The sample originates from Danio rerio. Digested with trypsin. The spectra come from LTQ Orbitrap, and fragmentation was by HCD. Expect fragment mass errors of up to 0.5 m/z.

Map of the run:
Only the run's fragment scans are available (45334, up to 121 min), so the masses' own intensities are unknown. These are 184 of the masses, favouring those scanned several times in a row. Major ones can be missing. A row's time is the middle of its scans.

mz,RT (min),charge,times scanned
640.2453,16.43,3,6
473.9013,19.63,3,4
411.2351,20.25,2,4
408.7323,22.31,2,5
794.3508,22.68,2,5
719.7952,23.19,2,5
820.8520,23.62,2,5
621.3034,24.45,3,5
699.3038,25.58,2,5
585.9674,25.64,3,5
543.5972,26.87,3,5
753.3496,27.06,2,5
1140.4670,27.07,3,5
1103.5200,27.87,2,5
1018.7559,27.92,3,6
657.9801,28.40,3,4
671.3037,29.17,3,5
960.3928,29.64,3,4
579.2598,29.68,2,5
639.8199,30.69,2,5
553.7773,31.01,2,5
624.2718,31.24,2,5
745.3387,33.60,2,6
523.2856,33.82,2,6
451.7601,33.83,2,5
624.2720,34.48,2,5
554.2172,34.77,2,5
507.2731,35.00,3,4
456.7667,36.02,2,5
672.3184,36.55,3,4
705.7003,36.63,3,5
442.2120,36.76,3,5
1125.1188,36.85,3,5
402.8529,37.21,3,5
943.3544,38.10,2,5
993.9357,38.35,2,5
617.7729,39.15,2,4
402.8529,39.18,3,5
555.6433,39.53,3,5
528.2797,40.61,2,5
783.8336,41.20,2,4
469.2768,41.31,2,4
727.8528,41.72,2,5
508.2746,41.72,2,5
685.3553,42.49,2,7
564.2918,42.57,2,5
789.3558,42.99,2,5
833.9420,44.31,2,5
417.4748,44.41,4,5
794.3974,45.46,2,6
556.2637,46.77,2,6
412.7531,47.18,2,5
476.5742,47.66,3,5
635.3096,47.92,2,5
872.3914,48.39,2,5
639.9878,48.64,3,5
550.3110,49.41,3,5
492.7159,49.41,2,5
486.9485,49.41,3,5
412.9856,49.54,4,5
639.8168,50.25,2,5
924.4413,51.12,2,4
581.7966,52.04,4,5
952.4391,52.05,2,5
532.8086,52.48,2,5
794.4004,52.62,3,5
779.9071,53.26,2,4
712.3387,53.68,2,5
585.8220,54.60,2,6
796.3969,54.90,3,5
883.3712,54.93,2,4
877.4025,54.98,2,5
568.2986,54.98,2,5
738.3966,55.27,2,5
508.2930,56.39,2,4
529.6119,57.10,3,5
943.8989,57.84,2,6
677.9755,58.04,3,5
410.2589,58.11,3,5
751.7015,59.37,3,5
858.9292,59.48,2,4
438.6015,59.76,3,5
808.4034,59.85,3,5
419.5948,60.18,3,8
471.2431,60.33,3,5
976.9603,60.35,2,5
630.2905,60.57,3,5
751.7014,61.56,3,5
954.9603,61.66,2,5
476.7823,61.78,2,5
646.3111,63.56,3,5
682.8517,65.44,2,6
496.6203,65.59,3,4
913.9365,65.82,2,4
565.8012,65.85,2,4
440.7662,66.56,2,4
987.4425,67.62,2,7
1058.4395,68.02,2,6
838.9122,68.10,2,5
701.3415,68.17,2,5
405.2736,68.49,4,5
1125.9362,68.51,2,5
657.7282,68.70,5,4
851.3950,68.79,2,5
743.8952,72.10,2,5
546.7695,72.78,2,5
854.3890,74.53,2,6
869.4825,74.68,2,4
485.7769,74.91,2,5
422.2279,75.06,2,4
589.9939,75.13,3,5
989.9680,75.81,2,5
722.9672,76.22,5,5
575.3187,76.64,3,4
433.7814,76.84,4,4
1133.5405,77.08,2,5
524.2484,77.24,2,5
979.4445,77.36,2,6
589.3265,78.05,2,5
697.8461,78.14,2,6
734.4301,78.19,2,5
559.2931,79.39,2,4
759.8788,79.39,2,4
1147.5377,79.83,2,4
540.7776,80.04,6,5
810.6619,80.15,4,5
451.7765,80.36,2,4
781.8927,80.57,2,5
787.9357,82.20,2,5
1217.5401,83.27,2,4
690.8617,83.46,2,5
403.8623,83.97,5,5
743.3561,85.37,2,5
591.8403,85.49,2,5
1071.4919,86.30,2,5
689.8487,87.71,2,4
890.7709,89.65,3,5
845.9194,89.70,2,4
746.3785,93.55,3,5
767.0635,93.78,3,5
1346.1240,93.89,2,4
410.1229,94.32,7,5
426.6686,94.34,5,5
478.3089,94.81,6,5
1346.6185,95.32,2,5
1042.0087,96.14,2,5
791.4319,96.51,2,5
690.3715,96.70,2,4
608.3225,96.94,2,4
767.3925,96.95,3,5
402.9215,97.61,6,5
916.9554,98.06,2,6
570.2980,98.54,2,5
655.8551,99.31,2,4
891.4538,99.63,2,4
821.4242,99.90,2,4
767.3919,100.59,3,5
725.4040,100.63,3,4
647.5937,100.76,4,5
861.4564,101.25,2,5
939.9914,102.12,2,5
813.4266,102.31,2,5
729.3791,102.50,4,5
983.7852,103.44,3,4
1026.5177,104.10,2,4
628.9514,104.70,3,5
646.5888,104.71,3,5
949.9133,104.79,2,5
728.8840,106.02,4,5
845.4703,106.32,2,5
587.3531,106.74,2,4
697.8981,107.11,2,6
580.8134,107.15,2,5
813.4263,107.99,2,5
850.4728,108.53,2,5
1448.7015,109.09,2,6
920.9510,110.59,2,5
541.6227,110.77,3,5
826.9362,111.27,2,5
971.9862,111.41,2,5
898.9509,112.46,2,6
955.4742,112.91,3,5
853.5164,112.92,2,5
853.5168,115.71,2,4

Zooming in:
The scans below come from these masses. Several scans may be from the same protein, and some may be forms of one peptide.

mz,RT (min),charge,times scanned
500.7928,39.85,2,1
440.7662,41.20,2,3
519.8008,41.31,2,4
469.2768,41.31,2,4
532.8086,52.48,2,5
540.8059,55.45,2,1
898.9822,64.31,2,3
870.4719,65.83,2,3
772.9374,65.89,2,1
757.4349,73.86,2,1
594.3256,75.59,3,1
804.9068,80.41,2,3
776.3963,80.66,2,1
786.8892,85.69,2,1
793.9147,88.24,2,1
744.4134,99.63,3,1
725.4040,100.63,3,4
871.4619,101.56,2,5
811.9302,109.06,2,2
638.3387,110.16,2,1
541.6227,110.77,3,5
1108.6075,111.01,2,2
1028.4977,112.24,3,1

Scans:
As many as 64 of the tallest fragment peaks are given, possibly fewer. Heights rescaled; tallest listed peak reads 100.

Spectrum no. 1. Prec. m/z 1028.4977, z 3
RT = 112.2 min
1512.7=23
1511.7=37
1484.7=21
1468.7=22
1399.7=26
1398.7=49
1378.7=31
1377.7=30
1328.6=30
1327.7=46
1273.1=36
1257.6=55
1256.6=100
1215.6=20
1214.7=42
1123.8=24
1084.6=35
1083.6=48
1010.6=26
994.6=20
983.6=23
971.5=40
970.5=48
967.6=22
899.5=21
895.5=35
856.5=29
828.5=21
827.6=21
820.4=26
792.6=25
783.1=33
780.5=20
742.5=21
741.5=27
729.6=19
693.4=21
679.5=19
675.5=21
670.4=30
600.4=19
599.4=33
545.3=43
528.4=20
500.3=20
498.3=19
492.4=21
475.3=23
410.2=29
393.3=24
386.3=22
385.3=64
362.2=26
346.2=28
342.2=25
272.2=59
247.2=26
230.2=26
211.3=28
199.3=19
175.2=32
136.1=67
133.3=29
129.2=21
Peak labels: 136.1 is Y immonium, 175.2 is y1, 247.2 is b2, 272.2 is y2, 385.3 is y3, 386.3 is y3 M+1, 410.2 is b3, 498.3 is y4, 599.4 is y5, 670.4 is y6, 741.5 is y7, 856.5 is y8, 970.5 is y9, 1083.6 is y10, 1084.6 is y10 M+1, 1123.8 is y22++, 1214.7 is y11, 1215.6 is y11 M+1, 1377.7 is y12, 1378.7 is y12 M+1
Match: MDYYYTPLMIGAAGSAYMINDAATILPR at M+1, 99%

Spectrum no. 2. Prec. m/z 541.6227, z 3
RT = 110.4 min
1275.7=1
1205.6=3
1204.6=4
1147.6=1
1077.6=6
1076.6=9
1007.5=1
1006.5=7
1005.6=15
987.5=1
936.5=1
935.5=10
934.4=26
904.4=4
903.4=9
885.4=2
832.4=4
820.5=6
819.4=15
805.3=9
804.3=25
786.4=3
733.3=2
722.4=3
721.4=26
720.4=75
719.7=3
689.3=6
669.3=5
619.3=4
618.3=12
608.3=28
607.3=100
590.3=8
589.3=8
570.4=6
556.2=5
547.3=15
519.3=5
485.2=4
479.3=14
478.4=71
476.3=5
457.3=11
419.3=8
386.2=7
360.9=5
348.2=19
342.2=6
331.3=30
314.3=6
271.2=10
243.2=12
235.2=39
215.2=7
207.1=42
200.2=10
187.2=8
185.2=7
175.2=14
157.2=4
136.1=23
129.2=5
Peak labels: 136.1 is Y immonium, 175.2 is y1, 207.1 is a2, 235.2 is b2, 314.3 is y3-NH3, 331.3 is y3, 348.2 is b3, 360.9 is y6++, 419.3 is b4, 476.3 is b5, 478.4 is y4, 479.3 is y4 M+1, 519.3 is a6, 547.3 is b6, 589.3 is y5-H2O, 607.3 is y5, 608.3 is y5 M+1, 618.3 is b7, 619.3 is b7 M+1, 689.3 is b8, 720.4 is y6, 721.4 is y6 M+1, 786.4 is b9-H2O, 804.3 is b9, 805.3 is b9 M+1, 819.4 is y7, 820.5 is y7 M+1, 885.4 is b10-H2O, 903.4 is b10, 904.4 is b10 M+1, 934.4 is y8, 935.5 is y8 M+1, 1005.6 is y9, 1006.5 is y9 M+1, 1076.6 is y10, 1077.6 is y10 M+1, 1147.6 is y11, 1204.6 is y12, 1205.6 is y12 M+1, 1275.7 is y13
Match: AYLAGAAADVIEFGVR, 99%

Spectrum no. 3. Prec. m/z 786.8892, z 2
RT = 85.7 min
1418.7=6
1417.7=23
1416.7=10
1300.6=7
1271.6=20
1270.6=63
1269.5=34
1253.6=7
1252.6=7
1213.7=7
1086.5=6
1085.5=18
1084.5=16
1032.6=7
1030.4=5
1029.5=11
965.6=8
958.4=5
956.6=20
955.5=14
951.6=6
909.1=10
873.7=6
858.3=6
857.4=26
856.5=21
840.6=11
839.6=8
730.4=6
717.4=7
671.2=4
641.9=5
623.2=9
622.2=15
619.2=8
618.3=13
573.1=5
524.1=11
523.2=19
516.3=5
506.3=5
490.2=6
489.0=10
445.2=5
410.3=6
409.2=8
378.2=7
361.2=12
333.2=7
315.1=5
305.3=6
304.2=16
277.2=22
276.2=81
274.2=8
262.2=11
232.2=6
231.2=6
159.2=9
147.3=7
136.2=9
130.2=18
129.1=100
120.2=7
Peak labels: 129.1 is a1, 136.2 is Y immonium, 147.3 is y1, 262.2 is y2, 276.2 is a2, 304.2 is b2, 333.2 is a3, 361.2 is b3, 409.2 is y3, 506.3 is y4-NH3, 523.2 is y4, 618.3 is b5, 622.2 is y5, 717.4 is b6, 856.5 is y7, 951.6 is b8, 955.5 is y8, 1032.6 is b9-H2O, 1084.5 is y9, 1252.6 is y11-NH3, 1253.6 is y11-NH3 M+1, 1269.5 is y11, 1416.7 is y12
Match: (cam)-VFGQEVAYVNFDK, 85% or something else, 15%

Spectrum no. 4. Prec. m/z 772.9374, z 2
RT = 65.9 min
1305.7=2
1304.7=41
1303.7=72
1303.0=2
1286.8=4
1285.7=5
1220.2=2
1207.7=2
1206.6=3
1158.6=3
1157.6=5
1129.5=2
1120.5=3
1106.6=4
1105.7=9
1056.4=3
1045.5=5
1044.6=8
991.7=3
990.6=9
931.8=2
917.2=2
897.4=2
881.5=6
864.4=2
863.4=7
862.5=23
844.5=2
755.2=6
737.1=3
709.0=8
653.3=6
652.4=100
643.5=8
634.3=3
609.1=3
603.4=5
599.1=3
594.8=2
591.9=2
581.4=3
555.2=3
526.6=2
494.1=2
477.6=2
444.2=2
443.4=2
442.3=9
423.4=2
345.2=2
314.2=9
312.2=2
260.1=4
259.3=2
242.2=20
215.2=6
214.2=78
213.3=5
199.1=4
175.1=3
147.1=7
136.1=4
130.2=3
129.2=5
Peak labels: 136.1 is Y immonium, 147.1 is y1, 214.2 is a2, 242.2 is b2, 260.1 is y2, 555.2 is b5, 581.4 is y5, 643.5 is b12++ or y12-H2O++, 652.4 is y6, 653.3 is y6 M+1, 709.0 is y13++, 844.5 is y8-H2O, 862.5 is y8, 863.4 is y8 M+1, 990.6 is y9, 991.7 is y9 M+1, 1105.7 is y10, 1106.6 is y10 M+1, 1206.6 is y11, 1207.7 is y11 M+1, 1303.7 is y12, 1304.7 is y12 M+1
Match: (cam)-ALPTDKPLASAYLK, 85% or something else, 15%

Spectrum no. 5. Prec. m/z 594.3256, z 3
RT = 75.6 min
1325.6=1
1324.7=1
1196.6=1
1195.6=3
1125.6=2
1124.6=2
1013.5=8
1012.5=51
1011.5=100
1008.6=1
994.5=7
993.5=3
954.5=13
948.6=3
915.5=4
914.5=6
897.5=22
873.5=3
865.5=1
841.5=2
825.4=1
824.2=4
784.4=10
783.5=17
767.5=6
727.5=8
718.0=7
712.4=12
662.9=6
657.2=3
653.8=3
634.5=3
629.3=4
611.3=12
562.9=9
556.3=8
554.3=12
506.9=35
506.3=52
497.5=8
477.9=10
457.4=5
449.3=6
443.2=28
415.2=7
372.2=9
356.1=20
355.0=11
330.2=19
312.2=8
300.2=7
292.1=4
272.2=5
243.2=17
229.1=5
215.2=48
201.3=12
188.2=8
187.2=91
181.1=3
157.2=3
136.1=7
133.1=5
Peak labels: 187.2 is a2, 215.2 is b2, 272.2 is y2, 300.2 is a3, 497.5 is y9-H2O++, 506.3 is y9++, 554.3 is y4, 562.9 is y10++, 611.3 is y5, 629.3 is a6, 657.2 is b6, 712.4 is y6, 727.5 is y13++, 783.5 is y7, 784.4 is y7 M+1, 914.5 is y8, 915.5 is y8 M+1, 993.5 is y9-H2O, 994.5 is y9-NH3, 1011.5 is y9, 1012.5 is y9 M+1, 1124.6 is y10, 1195.6 is y11, 1196.6 is y11 M+1
Match: TIIEEAIPMATGPK(cam)PR, 85% or something else, 15%

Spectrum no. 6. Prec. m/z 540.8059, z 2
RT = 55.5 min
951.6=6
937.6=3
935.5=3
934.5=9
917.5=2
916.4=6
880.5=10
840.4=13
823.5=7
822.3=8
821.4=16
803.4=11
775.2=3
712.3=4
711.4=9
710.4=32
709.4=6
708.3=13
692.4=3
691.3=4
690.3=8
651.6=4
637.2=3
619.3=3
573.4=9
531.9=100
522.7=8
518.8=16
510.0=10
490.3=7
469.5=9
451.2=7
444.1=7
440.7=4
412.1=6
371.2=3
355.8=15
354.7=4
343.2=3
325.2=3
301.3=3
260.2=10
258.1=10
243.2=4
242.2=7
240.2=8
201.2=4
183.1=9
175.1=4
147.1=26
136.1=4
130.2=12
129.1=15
Peak labels: 129.1 is y1-H2O, 147.1 is y1, 183.1 is b2-H2O, 201.2 is b2, 240.2 is b3-H2O, 242.2 is y2-H2O, 258.1 is b3, 260.2 is y2, 343.2 is a4, 355.8 is y6++, 371.2 is b4, 469.5 is y9++, 490.3 is b5-H2O, 531.9 is p-H2O++, 573.4 is y5, 619.3 is b6-H2O, 637.2 is b6, 690.3 is b7-H2O, 691.3 is b7-H2O M+1, 708.3 is b7, 709.4 is b7 M+1, 710.4 is y6, 711.4 is y6 M+1, 803.4 is b8-H2O, 821.4 is b8, 822.3 is b8 M+1, 880.5 is y8, 916.4 is b9-H2O, 934.5 is b9, 935.5 is b9 M+1, 937.6 is y9
Match: (ac)-TGGIHEALLK, 85% or something else, 15%

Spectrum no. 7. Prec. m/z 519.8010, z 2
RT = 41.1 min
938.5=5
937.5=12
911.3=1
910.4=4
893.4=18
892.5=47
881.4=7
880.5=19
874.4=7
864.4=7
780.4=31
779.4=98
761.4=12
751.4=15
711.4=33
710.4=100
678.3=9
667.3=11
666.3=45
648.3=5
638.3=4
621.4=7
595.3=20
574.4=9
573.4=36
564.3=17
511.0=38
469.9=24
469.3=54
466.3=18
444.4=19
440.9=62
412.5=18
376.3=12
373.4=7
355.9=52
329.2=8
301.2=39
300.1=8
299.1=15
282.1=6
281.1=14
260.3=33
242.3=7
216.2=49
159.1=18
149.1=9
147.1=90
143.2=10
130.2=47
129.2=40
Compared with scan 6, the neutral mass is about 42.01 Da lighter. Shared peaks include scan 6's y1, y2, y5, y6, y6++, y8, y9 and y9++. Shifted by that mass: that scan's b2 to 159.1, b3 to 216.2, b4 to 329.2, b6 to 595.3, b7 to 666.3.
Peak labels: 129.2 is y1-H2O, 147.1 is y1, 159.1 is b2, 216.2 is b3, 242.3 is y2-H2O, 260.3 is y2, 301.2 is a4, 329.2 is b4, 355.9 is y6++, 373.4 is y3, 412.5 is y7++, 440.9 is y8++, 444.4 is y4, 466.3 is b5, 469.3 is y9++, 511.0 is p-H2O++, 573.4 is y5, 574.4 is y5 M+1, 595.3 is b6, 638.3 is a7, 648.3 is b7-H2O, 666.3 is b7, 667.3 is b7 M+1, 710.4 is y6, 711.4 is y6 M+1, 761.4 is b8-H2O, 779.4 is b8, 780.4 is b8 M+1, 864.4 is a9, 874.4 is b9-H2O, 880.5 is y8, 881.4 is y8 M+1, 892.5 is b9, 893.4 is b9 M+1, 937.5 is y9, 938.5 is y9 M+1
Match: TGGIHEALLK, 99%

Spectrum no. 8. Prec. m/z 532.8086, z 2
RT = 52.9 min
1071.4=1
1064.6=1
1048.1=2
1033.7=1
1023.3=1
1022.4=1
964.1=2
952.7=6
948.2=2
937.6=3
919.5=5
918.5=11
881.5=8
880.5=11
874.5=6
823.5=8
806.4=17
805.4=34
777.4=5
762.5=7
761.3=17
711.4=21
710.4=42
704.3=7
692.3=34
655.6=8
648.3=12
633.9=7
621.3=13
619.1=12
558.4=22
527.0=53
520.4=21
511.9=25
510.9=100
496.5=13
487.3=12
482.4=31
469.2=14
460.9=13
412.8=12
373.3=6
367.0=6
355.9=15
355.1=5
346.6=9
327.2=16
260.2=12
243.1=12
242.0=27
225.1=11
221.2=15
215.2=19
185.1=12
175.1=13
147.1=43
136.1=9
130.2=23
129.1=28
Compared with scan 7, this peptide measures about 26.02 Da heavier. The peaks in common include that scan's y1, y2, y3, y6, y6++, y8, y9 and y9++. Moved by the same mass: scan 7's b2 to 185.1, b3 to 242.0, b4 to 355.1, b6 to 621.3, b7 to 692.3.
Peak labels: 129.1 is y1-H2O, 147.1 is y1, 185.1 is b2, 225.1 is b3-NH3, 242.0 is b3, 260.2 is y2, 327.2 is a4, 355.1 is b4, 355.9 is y6++, 373.3 is y3, 469.2 is y9++, 621.3 is b6, 692.3 is b7, 710.4 is y6, 711.4 is y6 M+1, 777.4 is a8, 805.4 is b8, 806.4 is b8 M+1, 823.5 is y7, 880.5 is y8, 881.5 is y8 M+1, 918.5 is b9, 937.6 is y9
Match: (+26)-TGGIHEALLK, 80% or something else, 20%

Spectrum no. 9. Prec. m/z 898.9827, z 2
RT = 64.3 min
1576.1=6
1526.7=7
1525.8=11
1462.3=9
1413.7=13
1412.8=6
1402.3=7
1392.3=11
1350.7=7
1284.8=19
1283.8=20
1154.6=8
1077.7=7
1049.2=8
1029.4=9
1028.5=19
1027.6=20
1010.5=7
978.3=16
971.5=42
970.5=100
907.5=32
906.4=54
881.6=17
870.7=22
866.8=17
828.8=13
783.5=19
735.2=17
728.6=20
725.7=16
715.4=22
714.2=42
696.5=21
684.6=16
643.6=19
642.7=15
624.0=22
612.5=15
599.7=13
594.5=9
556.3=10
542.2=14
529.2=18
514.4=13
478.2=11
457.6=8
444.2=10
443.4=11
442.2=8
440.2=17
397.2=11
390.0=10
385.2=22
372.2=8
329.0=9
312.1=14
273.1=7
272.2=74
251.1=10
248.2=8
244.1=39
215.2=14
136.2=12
Peak labels: 244.1 is a2, 272.2 is y2 or b2, 385.2 is b3, 514.4 is b4, 642.7 is y12++, 643.6 is b5, 696.5 is b6-H2O, 714.2 is b6, 715.4 is b6 M+1, 906.4 is b8-H2O, 907.5 is b8-H2O M+1, 970.5 is y9, 971.5 is y9 M+1, 1154.6 is y11, 1283.8 is y12, 1284.8 is y12 M+1, 1412.8 is y13, 1525.8 is y14 or b14
Match: (cam)-TIIEEAIPM(ox)ATGPKPR, 30% or something else, 70%

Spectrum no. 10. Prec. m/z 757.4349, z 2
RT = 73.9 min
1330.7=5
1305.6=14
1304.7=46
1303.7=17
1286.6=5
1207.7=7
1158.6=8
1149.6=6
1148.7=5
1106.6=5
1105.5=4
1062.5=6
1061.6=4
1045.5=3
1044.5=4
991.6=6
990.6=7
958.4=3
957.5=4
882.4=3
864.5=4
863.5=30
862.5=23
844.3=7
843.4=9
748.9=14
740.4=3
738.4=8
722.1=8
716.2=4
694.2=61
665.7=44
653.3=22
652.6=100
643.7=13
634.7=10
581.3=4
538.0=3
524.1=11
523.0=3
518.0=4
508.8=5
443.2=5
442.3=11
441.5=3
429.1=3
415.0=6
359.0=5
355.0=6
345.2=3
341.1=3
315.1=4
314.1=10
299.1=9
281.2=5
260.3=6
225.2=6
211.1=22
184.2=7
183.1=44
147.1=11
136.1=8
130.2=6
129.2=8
Compared with scan 4, this peptide measures about 31.01 Da lighter. The peaks in common include scan 4's y1, y2, y5, y9, y10 and y12. Shifted by that mass: scan 4's b2 to 211.1, b5 to 524.1.
Peak labels: 129.2 is y1-H2O, 136.1 is Y immonium, 147.1 is y1, 183.1 is a2, 211.1 is b2, 260.3 is y2, 524.1 is b5, 581.3 is y5, 652.6 is y12++, 862.5 is y8 or b8, 990.6 is y9, 1105.5 is y10, 1286.6 is y12-NH3, 1303.7 is y12
Match: (+26)-ALPTDKPLASAYLK, 85% or something else, 15%

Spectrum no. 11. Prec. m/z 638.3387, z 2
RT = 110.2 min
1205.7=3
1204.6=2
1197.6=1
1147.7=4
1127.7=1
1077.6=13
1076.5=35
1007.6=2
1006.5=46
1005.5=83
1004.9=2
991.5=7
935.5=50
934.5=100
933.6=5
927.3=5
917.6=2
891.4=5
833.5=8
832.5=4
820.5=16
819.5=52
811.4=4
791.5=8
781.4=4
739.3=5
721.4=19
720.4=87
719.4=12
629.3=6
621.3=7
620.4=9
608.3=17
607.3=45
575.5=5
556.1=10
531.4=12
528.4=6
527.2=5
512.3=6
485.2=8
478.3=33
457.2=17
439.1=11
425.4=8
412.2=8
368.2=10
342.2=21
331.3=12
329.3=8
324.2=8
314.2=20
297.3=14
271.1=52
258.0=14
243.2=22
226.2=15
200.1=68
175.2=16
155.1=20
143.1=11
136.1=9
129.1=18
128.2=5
Relative to scan 2, the neutral mass is about 347.18 Da lighter. Shared peaks include that scan's y5, y6, y7, y8, y9, y10, y11 and y12. Moved by the same mass: that scan's b5 to 129.1 (b2 here), b6 to 200.1 (b3 here), b7 to 271.1 (b4 here), b8 to 342.2 (b5 here), b9 to 457.2 (b6 here).
Peak labels: 129.1 is b2, 175.2 is y1, 200.1 is b3, 243.2 is a4, 271.1 is b4, 314.2 is a5 or y3-NH3, 324.2 is b5-H2O, 331.3 is y3, 342.2 is b5, 439.1 is b6-H2O, 457.2 is b6, 478.3 is y4, 528.4 is a7, 556.1 is b7, 607.3 is y5, 608.3 is y5 M+1, 629.3 is p-H2O++, 720.4 is y6, 721.4 is y6 M+1, 781.4 is b9-NH3, 819.5 is y7, 820.5 is y7 M+1, 927.3 is b10-H2O, 934.5 is y8, 935.5 is y8 M+1, 1005.5 is y9, 1006.5 is y9 M+1, 1076.5 is y10, 1077.6 is y10 M+1, 1147.7 is y11, 1204.6 is y12
Match: AGAAADVIEFGVR, 99%

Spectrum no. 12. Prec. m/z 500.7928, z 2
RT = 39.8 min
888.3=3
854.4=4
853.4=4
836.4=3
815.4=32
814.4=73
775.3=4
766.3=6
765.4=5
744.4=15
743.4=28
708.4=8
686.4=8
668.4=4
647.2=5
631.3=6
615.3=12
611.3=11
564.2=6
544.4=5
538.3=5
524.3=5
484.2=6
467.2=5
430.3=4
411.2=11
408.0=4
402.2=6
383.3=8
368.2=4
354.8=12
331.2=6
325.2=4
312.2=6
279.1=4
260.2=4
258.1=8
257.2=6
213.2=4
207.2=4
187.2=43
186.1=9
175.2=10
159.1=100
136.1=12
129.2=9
Peak labels: 129.2 is y1-H2O, 159.1 is a2, 187.2 is b2, 258.1 is b3, 260.2 is y2, 331.2 is y3, 368.2 is b5-H2O, 430.3 is y4, 544.4 is y5, 615.3 is y6, 668.4 is y7-H2O, 686.4 is y7, 743.4 is y8, 744.4 is y8 M+1, 814.4 is y9, 815.4 is y9 M+1, 836.4 is b10-H2O
Match: SVAGAANVAIK, 99%

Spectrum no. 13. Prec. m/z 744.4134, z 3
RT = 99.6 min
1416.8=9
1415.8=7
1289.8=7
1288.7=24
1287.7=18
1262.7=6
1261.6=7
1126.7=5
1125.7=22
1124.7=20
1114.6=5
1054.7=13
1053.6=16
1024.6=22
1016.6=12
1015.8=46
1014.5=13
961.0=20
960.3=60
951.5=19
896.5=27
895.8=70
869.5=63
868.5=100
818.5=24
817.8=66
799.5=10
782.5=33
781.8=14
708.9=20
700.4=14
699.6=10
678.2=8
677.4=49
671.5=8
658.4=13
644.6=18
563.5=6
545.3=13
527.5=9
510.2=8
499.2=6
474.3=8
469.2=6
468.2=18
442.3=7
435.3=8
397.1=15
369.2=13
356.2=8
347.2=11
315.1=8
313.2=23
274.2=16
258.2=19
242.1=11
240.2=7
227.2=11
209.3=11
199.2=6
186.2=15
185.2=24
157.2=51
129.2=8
Peak labels: 157.2 is a2 or y1-H2O, 185.2 is b2, 274.2 is y2, 313.2 is b3, 442.3 is b4, 474.3 is y4, 499.2 is b5, 527.5 is y9++, 545.3 is y5, 644.6 is y11++, 658.4 is y6, 699.6 is y12-H2O++, 708.9 is y12++, 781.8 is y13++, 799.5 is b8-NH3, 817.8 is y14++, 868.5 is y8, 869.5 is y8 M+1, 895.8 is y16++, 960.3 is y17++, 1053.6 is y9, 1054.7 is y9 M+1, 1124.7 is y10, 1287.7 is y11, 1415.8 is y12
Match: ALQEGVAFQYAK(cam)PLLAAEVR, 90%

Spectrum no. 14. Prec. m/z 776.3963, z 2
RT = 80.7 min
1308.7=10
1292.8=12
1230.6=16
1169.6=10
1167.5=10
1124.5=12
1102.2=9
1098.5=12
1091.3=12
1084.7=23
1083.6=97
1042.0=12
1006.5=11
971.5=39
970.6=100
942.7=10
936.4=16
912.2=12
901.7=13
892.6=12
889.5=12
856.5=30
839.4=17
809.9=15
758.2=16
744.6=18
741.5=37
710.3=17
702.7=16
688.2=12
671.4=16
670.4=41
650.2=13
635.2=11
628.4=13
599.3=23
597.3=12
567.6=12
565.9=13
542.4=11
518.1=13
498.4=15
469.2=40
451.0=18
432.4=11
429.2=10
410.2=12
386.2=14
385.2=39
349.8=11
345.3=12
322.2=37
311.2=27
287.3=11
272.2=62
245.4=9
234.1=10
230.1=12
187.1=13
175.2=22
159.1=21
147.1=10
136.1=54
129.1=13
Peak labels: 136.1 is Y immonium, 159.1 is b2, 175.2 is y1, 272.2 is y2, 322.2 is b3, 385.2 is y3, 386.2 is y3 M+1, 469.2 is b4, 498.4 is y4, 542.4 is y10++, 599.3 is y5, 670.4 is y6, 671.4 is y6 M+1, 741.5 is y7, 856.5 is y8, 936.4 is b9-NH3, 970.6 is y9, 971.5 is y9 M+1, 1083.6 is y10, 1084.7 is y10 M+1, 1167.5 is b11, 1230.6 is y11
Match: SAYM(ox)INDAATILPR, 99%

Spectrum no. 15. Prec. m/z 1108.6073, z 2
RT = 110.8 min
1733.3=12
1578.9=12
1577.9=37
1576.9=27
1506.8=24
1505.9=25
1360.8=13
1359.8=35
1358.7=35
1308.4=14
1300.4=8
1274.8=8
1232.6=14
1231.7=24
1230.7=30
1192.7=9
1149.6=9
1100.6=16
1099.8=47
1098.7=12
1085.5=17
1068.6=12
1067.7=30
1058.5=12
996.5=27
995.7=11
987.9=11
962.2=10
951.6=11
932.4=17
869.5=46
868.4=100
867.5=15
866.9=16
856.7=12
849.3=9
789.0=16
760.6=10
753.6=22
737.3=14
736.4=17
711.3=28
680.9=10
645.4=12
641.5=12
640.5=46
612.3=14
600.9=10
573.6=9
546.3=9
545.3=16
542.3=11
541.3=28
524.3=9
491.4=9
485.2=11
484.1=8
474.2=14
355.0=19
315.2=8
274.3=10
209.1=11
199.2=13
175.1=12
Compared with scan 13, the neutral mass is about 15.02 Da lighter. The peaks in common include that scan's y2, y4, y5 and y8. Shifted by that mass: scan 13's b5 to 484.1 (b4 here).
Peak labels: 175.1 is y1, 199.2 is a2, 209.1 is b2-H2O, 274.3 is y2, 355.0 is b3, 474.2 is y4, 484.1 is b4, 524.3 is b5-NH3, 541.3 is b5, 542.3 is b5 M+1, 545.3 is y5, 612.3 is a6, 640.5 is b6, 641.5 is b6 M+1, 711.3 is b7, 753.6 is y13++, 789.0 is y14++, 866.9 is y16++, 868.4 is y8, 869.5 is y8 M+1, 995.7 is y18++, 996.5 is y9, 1067.7 is y10, 1068.6 is y10 M+1, 1099.8 is p-H2O++, 1149.6 is b10, 1230.7 is y11, 1231.7 is y11 M+1, 1358.7 is y12, 1359.8 is y12 M+1, 1505.9 is y13, 1506.8 is y13 M+1, 1576.9 is y14
Match: (ac)-ALQEGVAFQYAKPLLAAEVR, 85% or something else, 15%

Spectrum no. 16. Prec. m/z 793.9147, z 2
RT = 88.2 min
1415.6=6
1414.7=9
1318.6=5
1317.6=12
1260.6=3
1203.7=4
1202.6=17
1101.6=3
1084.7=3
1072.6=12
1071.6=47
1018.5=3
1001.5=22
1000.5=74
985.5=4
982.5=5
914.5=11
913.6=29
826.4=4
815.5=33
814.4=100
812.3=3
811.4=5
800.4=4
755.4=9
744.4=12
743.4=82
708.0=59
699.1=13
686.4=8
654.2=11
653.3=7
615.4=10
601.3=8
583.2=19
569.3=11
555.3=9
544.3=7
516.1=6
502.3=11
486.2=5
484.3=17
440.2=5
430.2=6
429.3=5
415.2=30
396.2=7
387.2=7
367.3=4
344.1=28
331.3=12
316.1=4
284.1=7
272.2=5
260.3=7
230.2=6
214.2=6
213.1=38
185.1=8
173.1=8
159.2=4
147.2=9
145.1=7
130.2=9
Against scan 12, the neutral mass is about 586.24 Da heavier. The peaks in common include that scan's y2, y3, y4, y5, y6, y7, y8 and y9.
Peak labels: 145.1 is a2, 147.2 is y1, 173.1 is b2, 260.3 is y2, 331.3 is y3, 430.2 is y4, 516.1 is b5, 544.3 is y5, 569.3 is b6-H2O, 615.4 is y6, 686.4 is y7, 699.1 is y15-H2O++, 708.0 is y15++, 743.4 is y8, 744.4 is y8 M+1, 755.4 is b8-H2O, 814.4 is y9, 815.5 is y9 M+1, 826.4 is b9-H2O, 913.6 is y10, 914.5 is y10 M+1, 982.5 is y11-H2O, 1000.5 is y11, 1001.5 is y11 M+1, 1071.6 is y12, 1072.6 is y12 M+1, 1202.6 is y13, 1203.7 is y13 M+1, 1317.6 is y14, 1318.6 is y14 M+1, 1414.7 is y15, 1415.6 is y15 M+1
Match: TAPDMASVAGAANVAIK, 99%

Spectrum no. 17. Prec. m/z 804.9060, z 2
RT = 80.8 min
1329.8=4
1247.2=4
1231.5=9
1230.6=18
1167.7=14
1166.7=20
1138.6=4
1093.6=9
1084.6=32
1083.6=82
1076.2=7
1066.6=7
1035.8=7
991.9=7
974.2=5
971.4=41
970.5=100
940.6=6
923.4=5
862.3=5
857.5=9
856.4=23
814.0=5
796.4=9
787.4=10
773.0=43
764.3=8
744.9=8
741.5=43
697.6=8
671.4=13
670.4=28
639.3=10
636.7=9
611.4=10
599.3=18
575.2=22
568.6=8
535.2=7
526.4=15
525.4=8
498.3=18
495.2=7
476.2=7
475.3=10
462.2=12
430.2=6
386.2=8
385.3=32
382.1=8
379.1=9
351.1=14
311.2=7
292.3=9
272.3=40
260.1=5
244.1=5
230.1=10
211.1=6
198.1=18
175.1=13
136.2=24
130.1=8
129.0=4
Against scan 14, this peptide measures about 57.02 Da heavier. The peaks in common include scan 14's y4, y5, y6, y7, y8, y9, y10 and y11. Moved by the same mass: scan 14's b3 to 379.1 (b4 here), b4 to 526.4 (b5 here).
Peak labels: 136.2 is Y immonium, 175.1 is y1, 198.1 is b3-H2O, 272.3 is y2, 351.1 is a4, 379.1 is b4, 385.3 is y3, 386.2 is y3 M+1, 498.3 is y4, 526.4 is b5, 599.3 is y5, 611.4 is a6, 639.3 is b6, 670.4 is y6, 671.4 is y6 M+1, 697.6 is y12++, 741.5 is y7, 856.4 is y8, 857.5 is y8 M+1, 970.5 is y9, 971.4 is y9 M+1, 1066.6 is y10-NH3, 1083.6 is y10, 1084.6 is y10 M+1, 1230.6 is y11, 1231.5 is y11 M+1
Match: GSAYM(ox)INDAATILPR, 99%

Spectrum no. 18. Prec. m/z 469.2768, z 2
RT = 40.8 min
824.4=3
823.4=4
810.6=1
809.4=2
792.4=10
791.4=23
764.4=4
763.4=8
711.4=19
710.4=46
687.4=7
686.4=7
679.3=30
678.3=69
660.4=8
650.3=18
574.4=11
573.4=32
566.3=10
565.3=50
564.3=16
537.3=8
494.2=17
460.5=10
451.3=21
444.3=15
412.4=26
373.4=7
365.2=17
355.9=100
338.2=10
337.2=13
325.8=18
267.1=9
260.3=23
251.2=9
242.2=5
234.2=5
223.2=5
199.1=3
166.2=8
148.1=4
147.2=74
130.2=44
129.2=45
Compared with scan 7, the neutral mass is about 101.05 Da lighter. Shared peaks include scan 7's y1, y2, y3, y4, y5, y6, y6++ and y7++. Shifted by that mass: scan 7's b5 to 365.2 (b4 here), b6 to 494.2 (b5 here), b7 to 565.3 (b6 here), b8 to 678.3 (b7 here), b9 to 791.4 (b8 here).
Peak labels: 147.2 is y1, 242.2 is y2-H2O, 260.3 is y2, 337.2 is a4, 355.9 is y6++, 365.2 is b4, 373.4 is y3, 412.4 is y7++, 444.3 is y4, 460.5 is p-H2O++, 494.2 is b5, 537.3 is a6, 565.3 is b6, 566.3 is b6 M+1, 573.4 is y5, 574.4 is y5 M+1, 650.3 is a7, 660.4 is b7-H2O, 678.3 is b7, 679.3 is b7 M+1, 710.4 is y6, 711.4 is y6 M+1, 763.4 is a8, 791.4 is b8, 792.4 is b8 M+1, 823.4 is y7
Match: GGIHEALLK, 99%

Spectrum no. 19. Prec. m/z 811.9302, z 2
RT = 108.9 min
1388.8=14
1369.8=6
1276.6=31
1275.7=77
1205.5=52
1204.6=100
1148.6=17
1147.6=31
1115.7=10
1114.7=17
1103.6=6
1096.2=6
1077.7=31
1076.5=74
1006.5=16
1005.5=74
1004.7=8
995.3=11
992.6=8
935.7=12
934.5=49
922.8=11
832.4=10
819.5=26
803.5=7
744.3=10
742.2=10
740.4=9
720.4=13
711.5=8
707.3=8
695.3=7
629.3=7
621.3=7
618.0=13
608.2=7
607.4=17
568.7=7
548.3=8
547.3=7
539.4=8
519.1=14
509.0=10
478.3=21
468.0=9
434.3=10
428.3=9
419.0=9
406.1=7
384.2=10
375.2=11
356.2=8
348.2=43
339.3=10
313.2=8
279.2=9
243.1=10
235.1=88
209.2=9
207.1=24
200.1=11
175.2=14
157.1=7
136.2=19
Same neutral mass as scan 2, at another charge, but 2 min earlier. Recurring here: scan 2's y6, y7, y8, y9, y10, y11, y12 and y13.
Peak labels: 136.2 is Y immonium, 157.1 is y1-H2O, 175.2 is y1, 207.1 is a2, 235.1 is b2, 313.2 is y3-H2O, 348.2 is b3, 468.0 is y8++, 478.3 is y4, 547.3 is b6, 607.4 is y5, 608.2 is y5 M+1, 629.3 is y13-H2O++, 720.4 is y6, 819.5 is y7, 934.5 is y8, 935.7 is y8 M+1, 1005.5 is y9, 1006.5 is y9 M+1, 1076.5 is y10, 1077.7 is y10 M+1, 1147.6 is y11, 1148.6 is y11 M+1, 1204.6 is y12, 1205.5 is y12 M+1, 1275.7 is y13, 1276.6 is y13 M+1, 1388.8 is y14
Match: AYLAGAAADVIEFGVR, 99%

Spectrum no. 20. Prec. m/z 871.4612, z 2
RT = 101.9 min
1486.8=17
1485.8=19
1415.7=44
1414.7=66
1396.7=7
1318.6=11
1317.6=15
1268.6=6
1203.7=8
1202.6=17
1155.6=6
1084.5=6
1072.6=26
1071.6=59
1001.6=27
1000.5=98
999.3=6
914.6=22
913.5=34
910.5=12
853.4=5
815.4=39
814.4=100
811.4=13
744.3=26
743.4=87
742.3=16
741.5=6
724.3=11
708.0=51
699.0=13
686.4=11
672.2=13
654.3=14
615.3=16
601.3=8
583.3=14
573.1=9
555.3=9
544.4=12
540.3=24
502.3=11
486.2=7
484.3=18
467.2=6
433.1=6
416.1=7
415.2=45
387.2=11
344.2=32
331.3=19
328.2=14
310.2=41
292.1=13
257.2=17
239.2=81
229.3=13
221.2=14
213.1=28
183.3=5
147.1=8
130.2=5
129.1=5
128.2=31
Peak labels: 128.2 is a1, 147.1 is y1, 229.3 is a2, 239.2 is b2-H2O, 257.2 is b2, 310.2 is b3-H2O, 328.2 is b3, 331.3 is y3, 540.3 is b5, 544.4 is y5, 615.3 is y6, 654.3 is b6-NH3, 686.4 is y7, 699.0 is y15-H2O++, 708.0 is y15++, 724.3 is b7-H2O, 742.3 is b7, 743.4 is y8, 744.3 is y8 M+1, 811.4 is b8-H2O, 814.4 is y9, 815.4 is y9 M+1, 910.5 is b9-H2O, 913.5 is y10, 914.6 is y10 M+1, 1000.5 is y11, 1001.6 is y11 M+1, 1071.6 is y12, 1072.6 is y12 M+1, 1202.6 is y13, 1203.7 is y13 M+1, 1317.6 is y14, 1318.6 is y14 M+1, 1396.7 is y15-H2O, 1414.7 is y15, 1415.7 is y15 M+1, 1485.8 is y16, 1486.8 is y16 M+1
Match: (ac)-ITAPDMASVAGAANVAIK, 45% or something else, 55%

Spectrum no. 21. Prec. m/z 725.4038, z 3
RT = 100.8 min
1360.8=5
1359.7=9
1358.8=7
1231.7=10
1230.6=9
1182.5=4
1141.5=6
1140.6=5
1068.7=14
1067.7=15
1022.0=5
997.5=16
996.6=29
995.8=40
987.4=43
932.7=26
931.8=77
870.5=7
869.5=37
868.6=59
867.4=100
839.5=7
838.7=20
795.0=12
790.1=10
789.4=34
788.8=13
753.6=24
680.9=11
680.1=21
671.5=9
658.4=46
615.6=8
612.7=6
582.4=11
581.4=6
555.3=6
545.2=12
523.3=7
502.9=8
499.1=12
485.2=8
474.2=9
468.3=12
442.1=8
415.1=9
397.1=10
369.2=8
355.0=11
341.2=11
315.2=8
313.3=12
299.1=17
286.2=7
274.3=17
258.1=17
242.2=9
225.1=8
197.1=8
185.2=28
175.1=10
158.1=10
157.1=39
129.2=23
Relative to scan 13, the neutral mass is about 57.03 Da lighter. Shared peaks include scan 13's b2, b3, b4, y2, y4, y6 and y8. Moved by the same mass, divided by the ion's charge: that scan's y9 to 996.6, y9++ to 499.1, y10 to 1067.7, y12 to 1358.8, y12++ to 680.1.
Peak labels: 175.1 is y1, 185.2 is b2, 274.3 is y2, 313.3 is b3, 442.1 is b4, 474.2 is y4, 499.1 is y9++, 502.9 is y13+++, 545.2 is y5 or b10-H2O++, 658.4 is y6, 680.1 is y12++, 753.6 is y13++ or y7-H2O, 789.4 is y14++, 838.7 is y15++, 867.4 is y16++, 868.6 is y8, 869.5 is y8 M+1, 931.8 is y17++, 995.8 is y18++, 996.6 is y9, 997.5 is y9 M+1, 1067.7 is y10, 1358.8 is y12
Match: ALQEGVAFQYAKPLLAAEVR, 99%

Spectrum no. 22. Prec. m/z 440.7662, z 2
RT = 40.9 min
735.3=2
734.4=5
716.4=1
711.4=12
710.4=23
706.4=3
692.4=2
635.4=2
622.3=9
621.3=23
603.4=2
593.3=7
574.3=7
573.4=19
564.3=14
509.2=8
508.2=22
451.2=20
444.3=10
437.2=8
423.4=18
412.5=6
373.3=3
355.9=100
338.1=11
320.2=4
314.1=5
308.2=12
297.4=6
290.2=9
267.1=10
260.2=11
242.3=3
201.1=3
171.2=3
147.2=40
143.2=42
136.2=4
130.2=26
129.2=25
Relative to scan 18, the neutral mass is about 57.02 Da lighter. Recurring here: that scan's y1, y2, y3, y4, y5, y6, y6++ and y7++. Moved by the same mass: that scan's b4 to 308.2 (b3 here), b5 to 437.2 (b4 here), b6 to 508.2 (b5 here), b7 to 621.3 (b6 here), b8 to 734.4 (b7 here).
Peak labels: 129.2 is y1-H2O, 130.2 is y1-NH3, 143.2 is a2, 147.2 is y1, 171.2 is b2, 242.3 is y2-H2O, 260.2 is y2, 290.2 is b3-H2O, 308.2 is b3, 355.9 is y6++, 373.3 is y3, 412.5 is y7++, 437.2 is b4, 444.3 is y4, 508.2 is b5, 509.2 is b5 M+1, 573.4 is y5, 574.3 is y5 M+1, 593.3 is a6, 603.4 is b6-H2O, 621.3 is b6, 622.3 is b6 M+1, 692.4 is y6-H2O, 706.4 is a7, 710.4 is y6, 711.4 is y6 M+1, 716.4 is b7-H2O, 734.4 is b7, 735.3 is b7 M+1
Match: GIHEALLK, 99%

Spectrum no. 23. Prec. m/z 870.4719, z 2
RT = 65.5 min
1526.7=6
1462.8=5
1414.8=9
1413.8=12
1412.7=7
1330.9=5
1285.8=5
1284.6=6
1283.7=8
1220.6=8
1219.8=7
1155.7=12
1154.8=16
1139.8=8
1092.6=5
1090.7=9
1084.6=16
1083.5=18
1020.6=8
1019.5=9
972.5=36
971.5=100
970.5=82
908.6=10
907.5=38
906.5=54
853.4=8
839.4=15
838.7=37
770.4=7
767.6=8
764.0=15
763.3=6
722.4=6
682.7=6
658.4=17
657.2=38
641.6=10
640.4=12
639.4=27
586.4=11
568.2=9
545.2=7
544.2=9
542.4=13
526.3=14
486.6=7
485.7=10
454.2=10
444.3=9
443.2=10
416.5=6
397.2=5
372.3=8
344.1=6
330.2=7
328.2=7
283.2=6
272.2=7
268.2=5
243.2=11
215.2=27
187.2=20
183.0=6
Against scan 5, this peptide measures about 41.03 Da lighter. Shared peaks include that scan's b2, b6 and y2. Moved by the same mass, divided by the ion's charge: that scan's y9 to 970.5, y9++ to 485.7, y10 to 1083.5, y10++ to 542.4, y11 to 1154.8.
Peak labels: 187.2 is a2, 215.2 is b2, 272.2 is y2, 328.2 is b3, 485.7 is y9++, 542.4 is y10++, 568.2 is b5-H2O, 586.4 is b5, 639.4 is b6-H2O, 640.4 is b6-H2O M+1, 657.2 is b6, 658.4 is b6 M+1, 770.4 is b7, 839.4 is a8, 970.5 is y9, 1083.5 is y10, 1084.6 is y10 M+1, 1154.8 is y11, 1155.7 is y11 M+1, 1283.7 is y12, 1284.6 is y12 M+1, 1412.7 is y13
Match: TIIEEAIPM(ox)ATGPKPR, 90%

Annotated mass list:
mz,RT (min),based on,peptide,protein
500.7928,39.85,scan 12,SVAGAANVAIK,vtg1
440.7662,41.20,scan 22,GIHEALLK,vtg1
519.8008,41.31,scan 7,TGGIHEALLK,vtg1
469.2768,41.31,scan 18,GGIHEALLK,vtg1
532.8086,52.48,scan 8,(+26)-TGGIHEALLK (uncertain),"vtg1, if the peptide is right"
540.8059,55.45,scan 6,(ac)-TGGIHEALLK,vtg1
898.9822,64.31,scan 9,(cam)-TIIEEAIPM(ox)ATGPKPR (only a guess),"vtg1, if the peptide is right"
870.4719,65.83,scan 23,TIIEEAIPM(ox)ATGPKPR,vtg1
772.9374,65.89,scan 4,(cam)-ALPTDKPLASAYLK,vtg1
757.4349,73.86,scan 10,(+26)-ALPTDKPLASAYLK,vtg1
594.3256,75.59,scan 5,TIIEEAIPMATGPK(cam)PR,vtg1
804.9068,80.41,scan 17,GSAYM(ox)INDAATILPR,vtg1
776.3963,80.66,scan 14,SAYM(ox)INDAATILPR,vtg1
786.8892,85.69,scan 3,(cam)-VFGQEVAYVNFDK,vtg1
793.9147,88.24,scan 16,TAPDMASVAGAANVAIK,vtg1
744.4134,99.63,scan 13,ALQEGVAFQYAK(cam)PLLAAEVR,vtg1
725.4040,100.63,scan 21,ALQEGVAFQYAKPLLAAEVR,vtg1
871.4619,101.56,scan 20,(ac)-ITAPDMASVAGAANVAIK (only a guess),"vtg1, if the peptide is right"
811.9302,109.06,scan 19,AYLAGAAADVIEFGVR,vtg1
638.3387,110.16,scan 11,AGAAADVIEFGVR,vtg1
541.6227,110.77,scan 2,AYLAGAAADVIEFGVR,vtg1
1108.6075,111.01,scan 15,(ac)-ALQEGVAFQYAKPLLAAEVR,vtg1
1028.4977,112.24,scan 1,MDYYYTPLMIGAAGSAYMINDAATILPR at M+1,vtg1

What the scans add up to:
- Scans 1, 2, 3, 4, 5, 6, 7, 10, 11, 12, 13, 14, 15, 16, 17, 18, 19, 21, 22 and 23: 14 peptides of Vitellogenin 1 (vtg1, Q1LWN2). These scans cover residues 598-614, 633-660, 668-693, 719-761 and 770-789 of its 1362 residues. Scans 8, 9 and 20 may belong here too.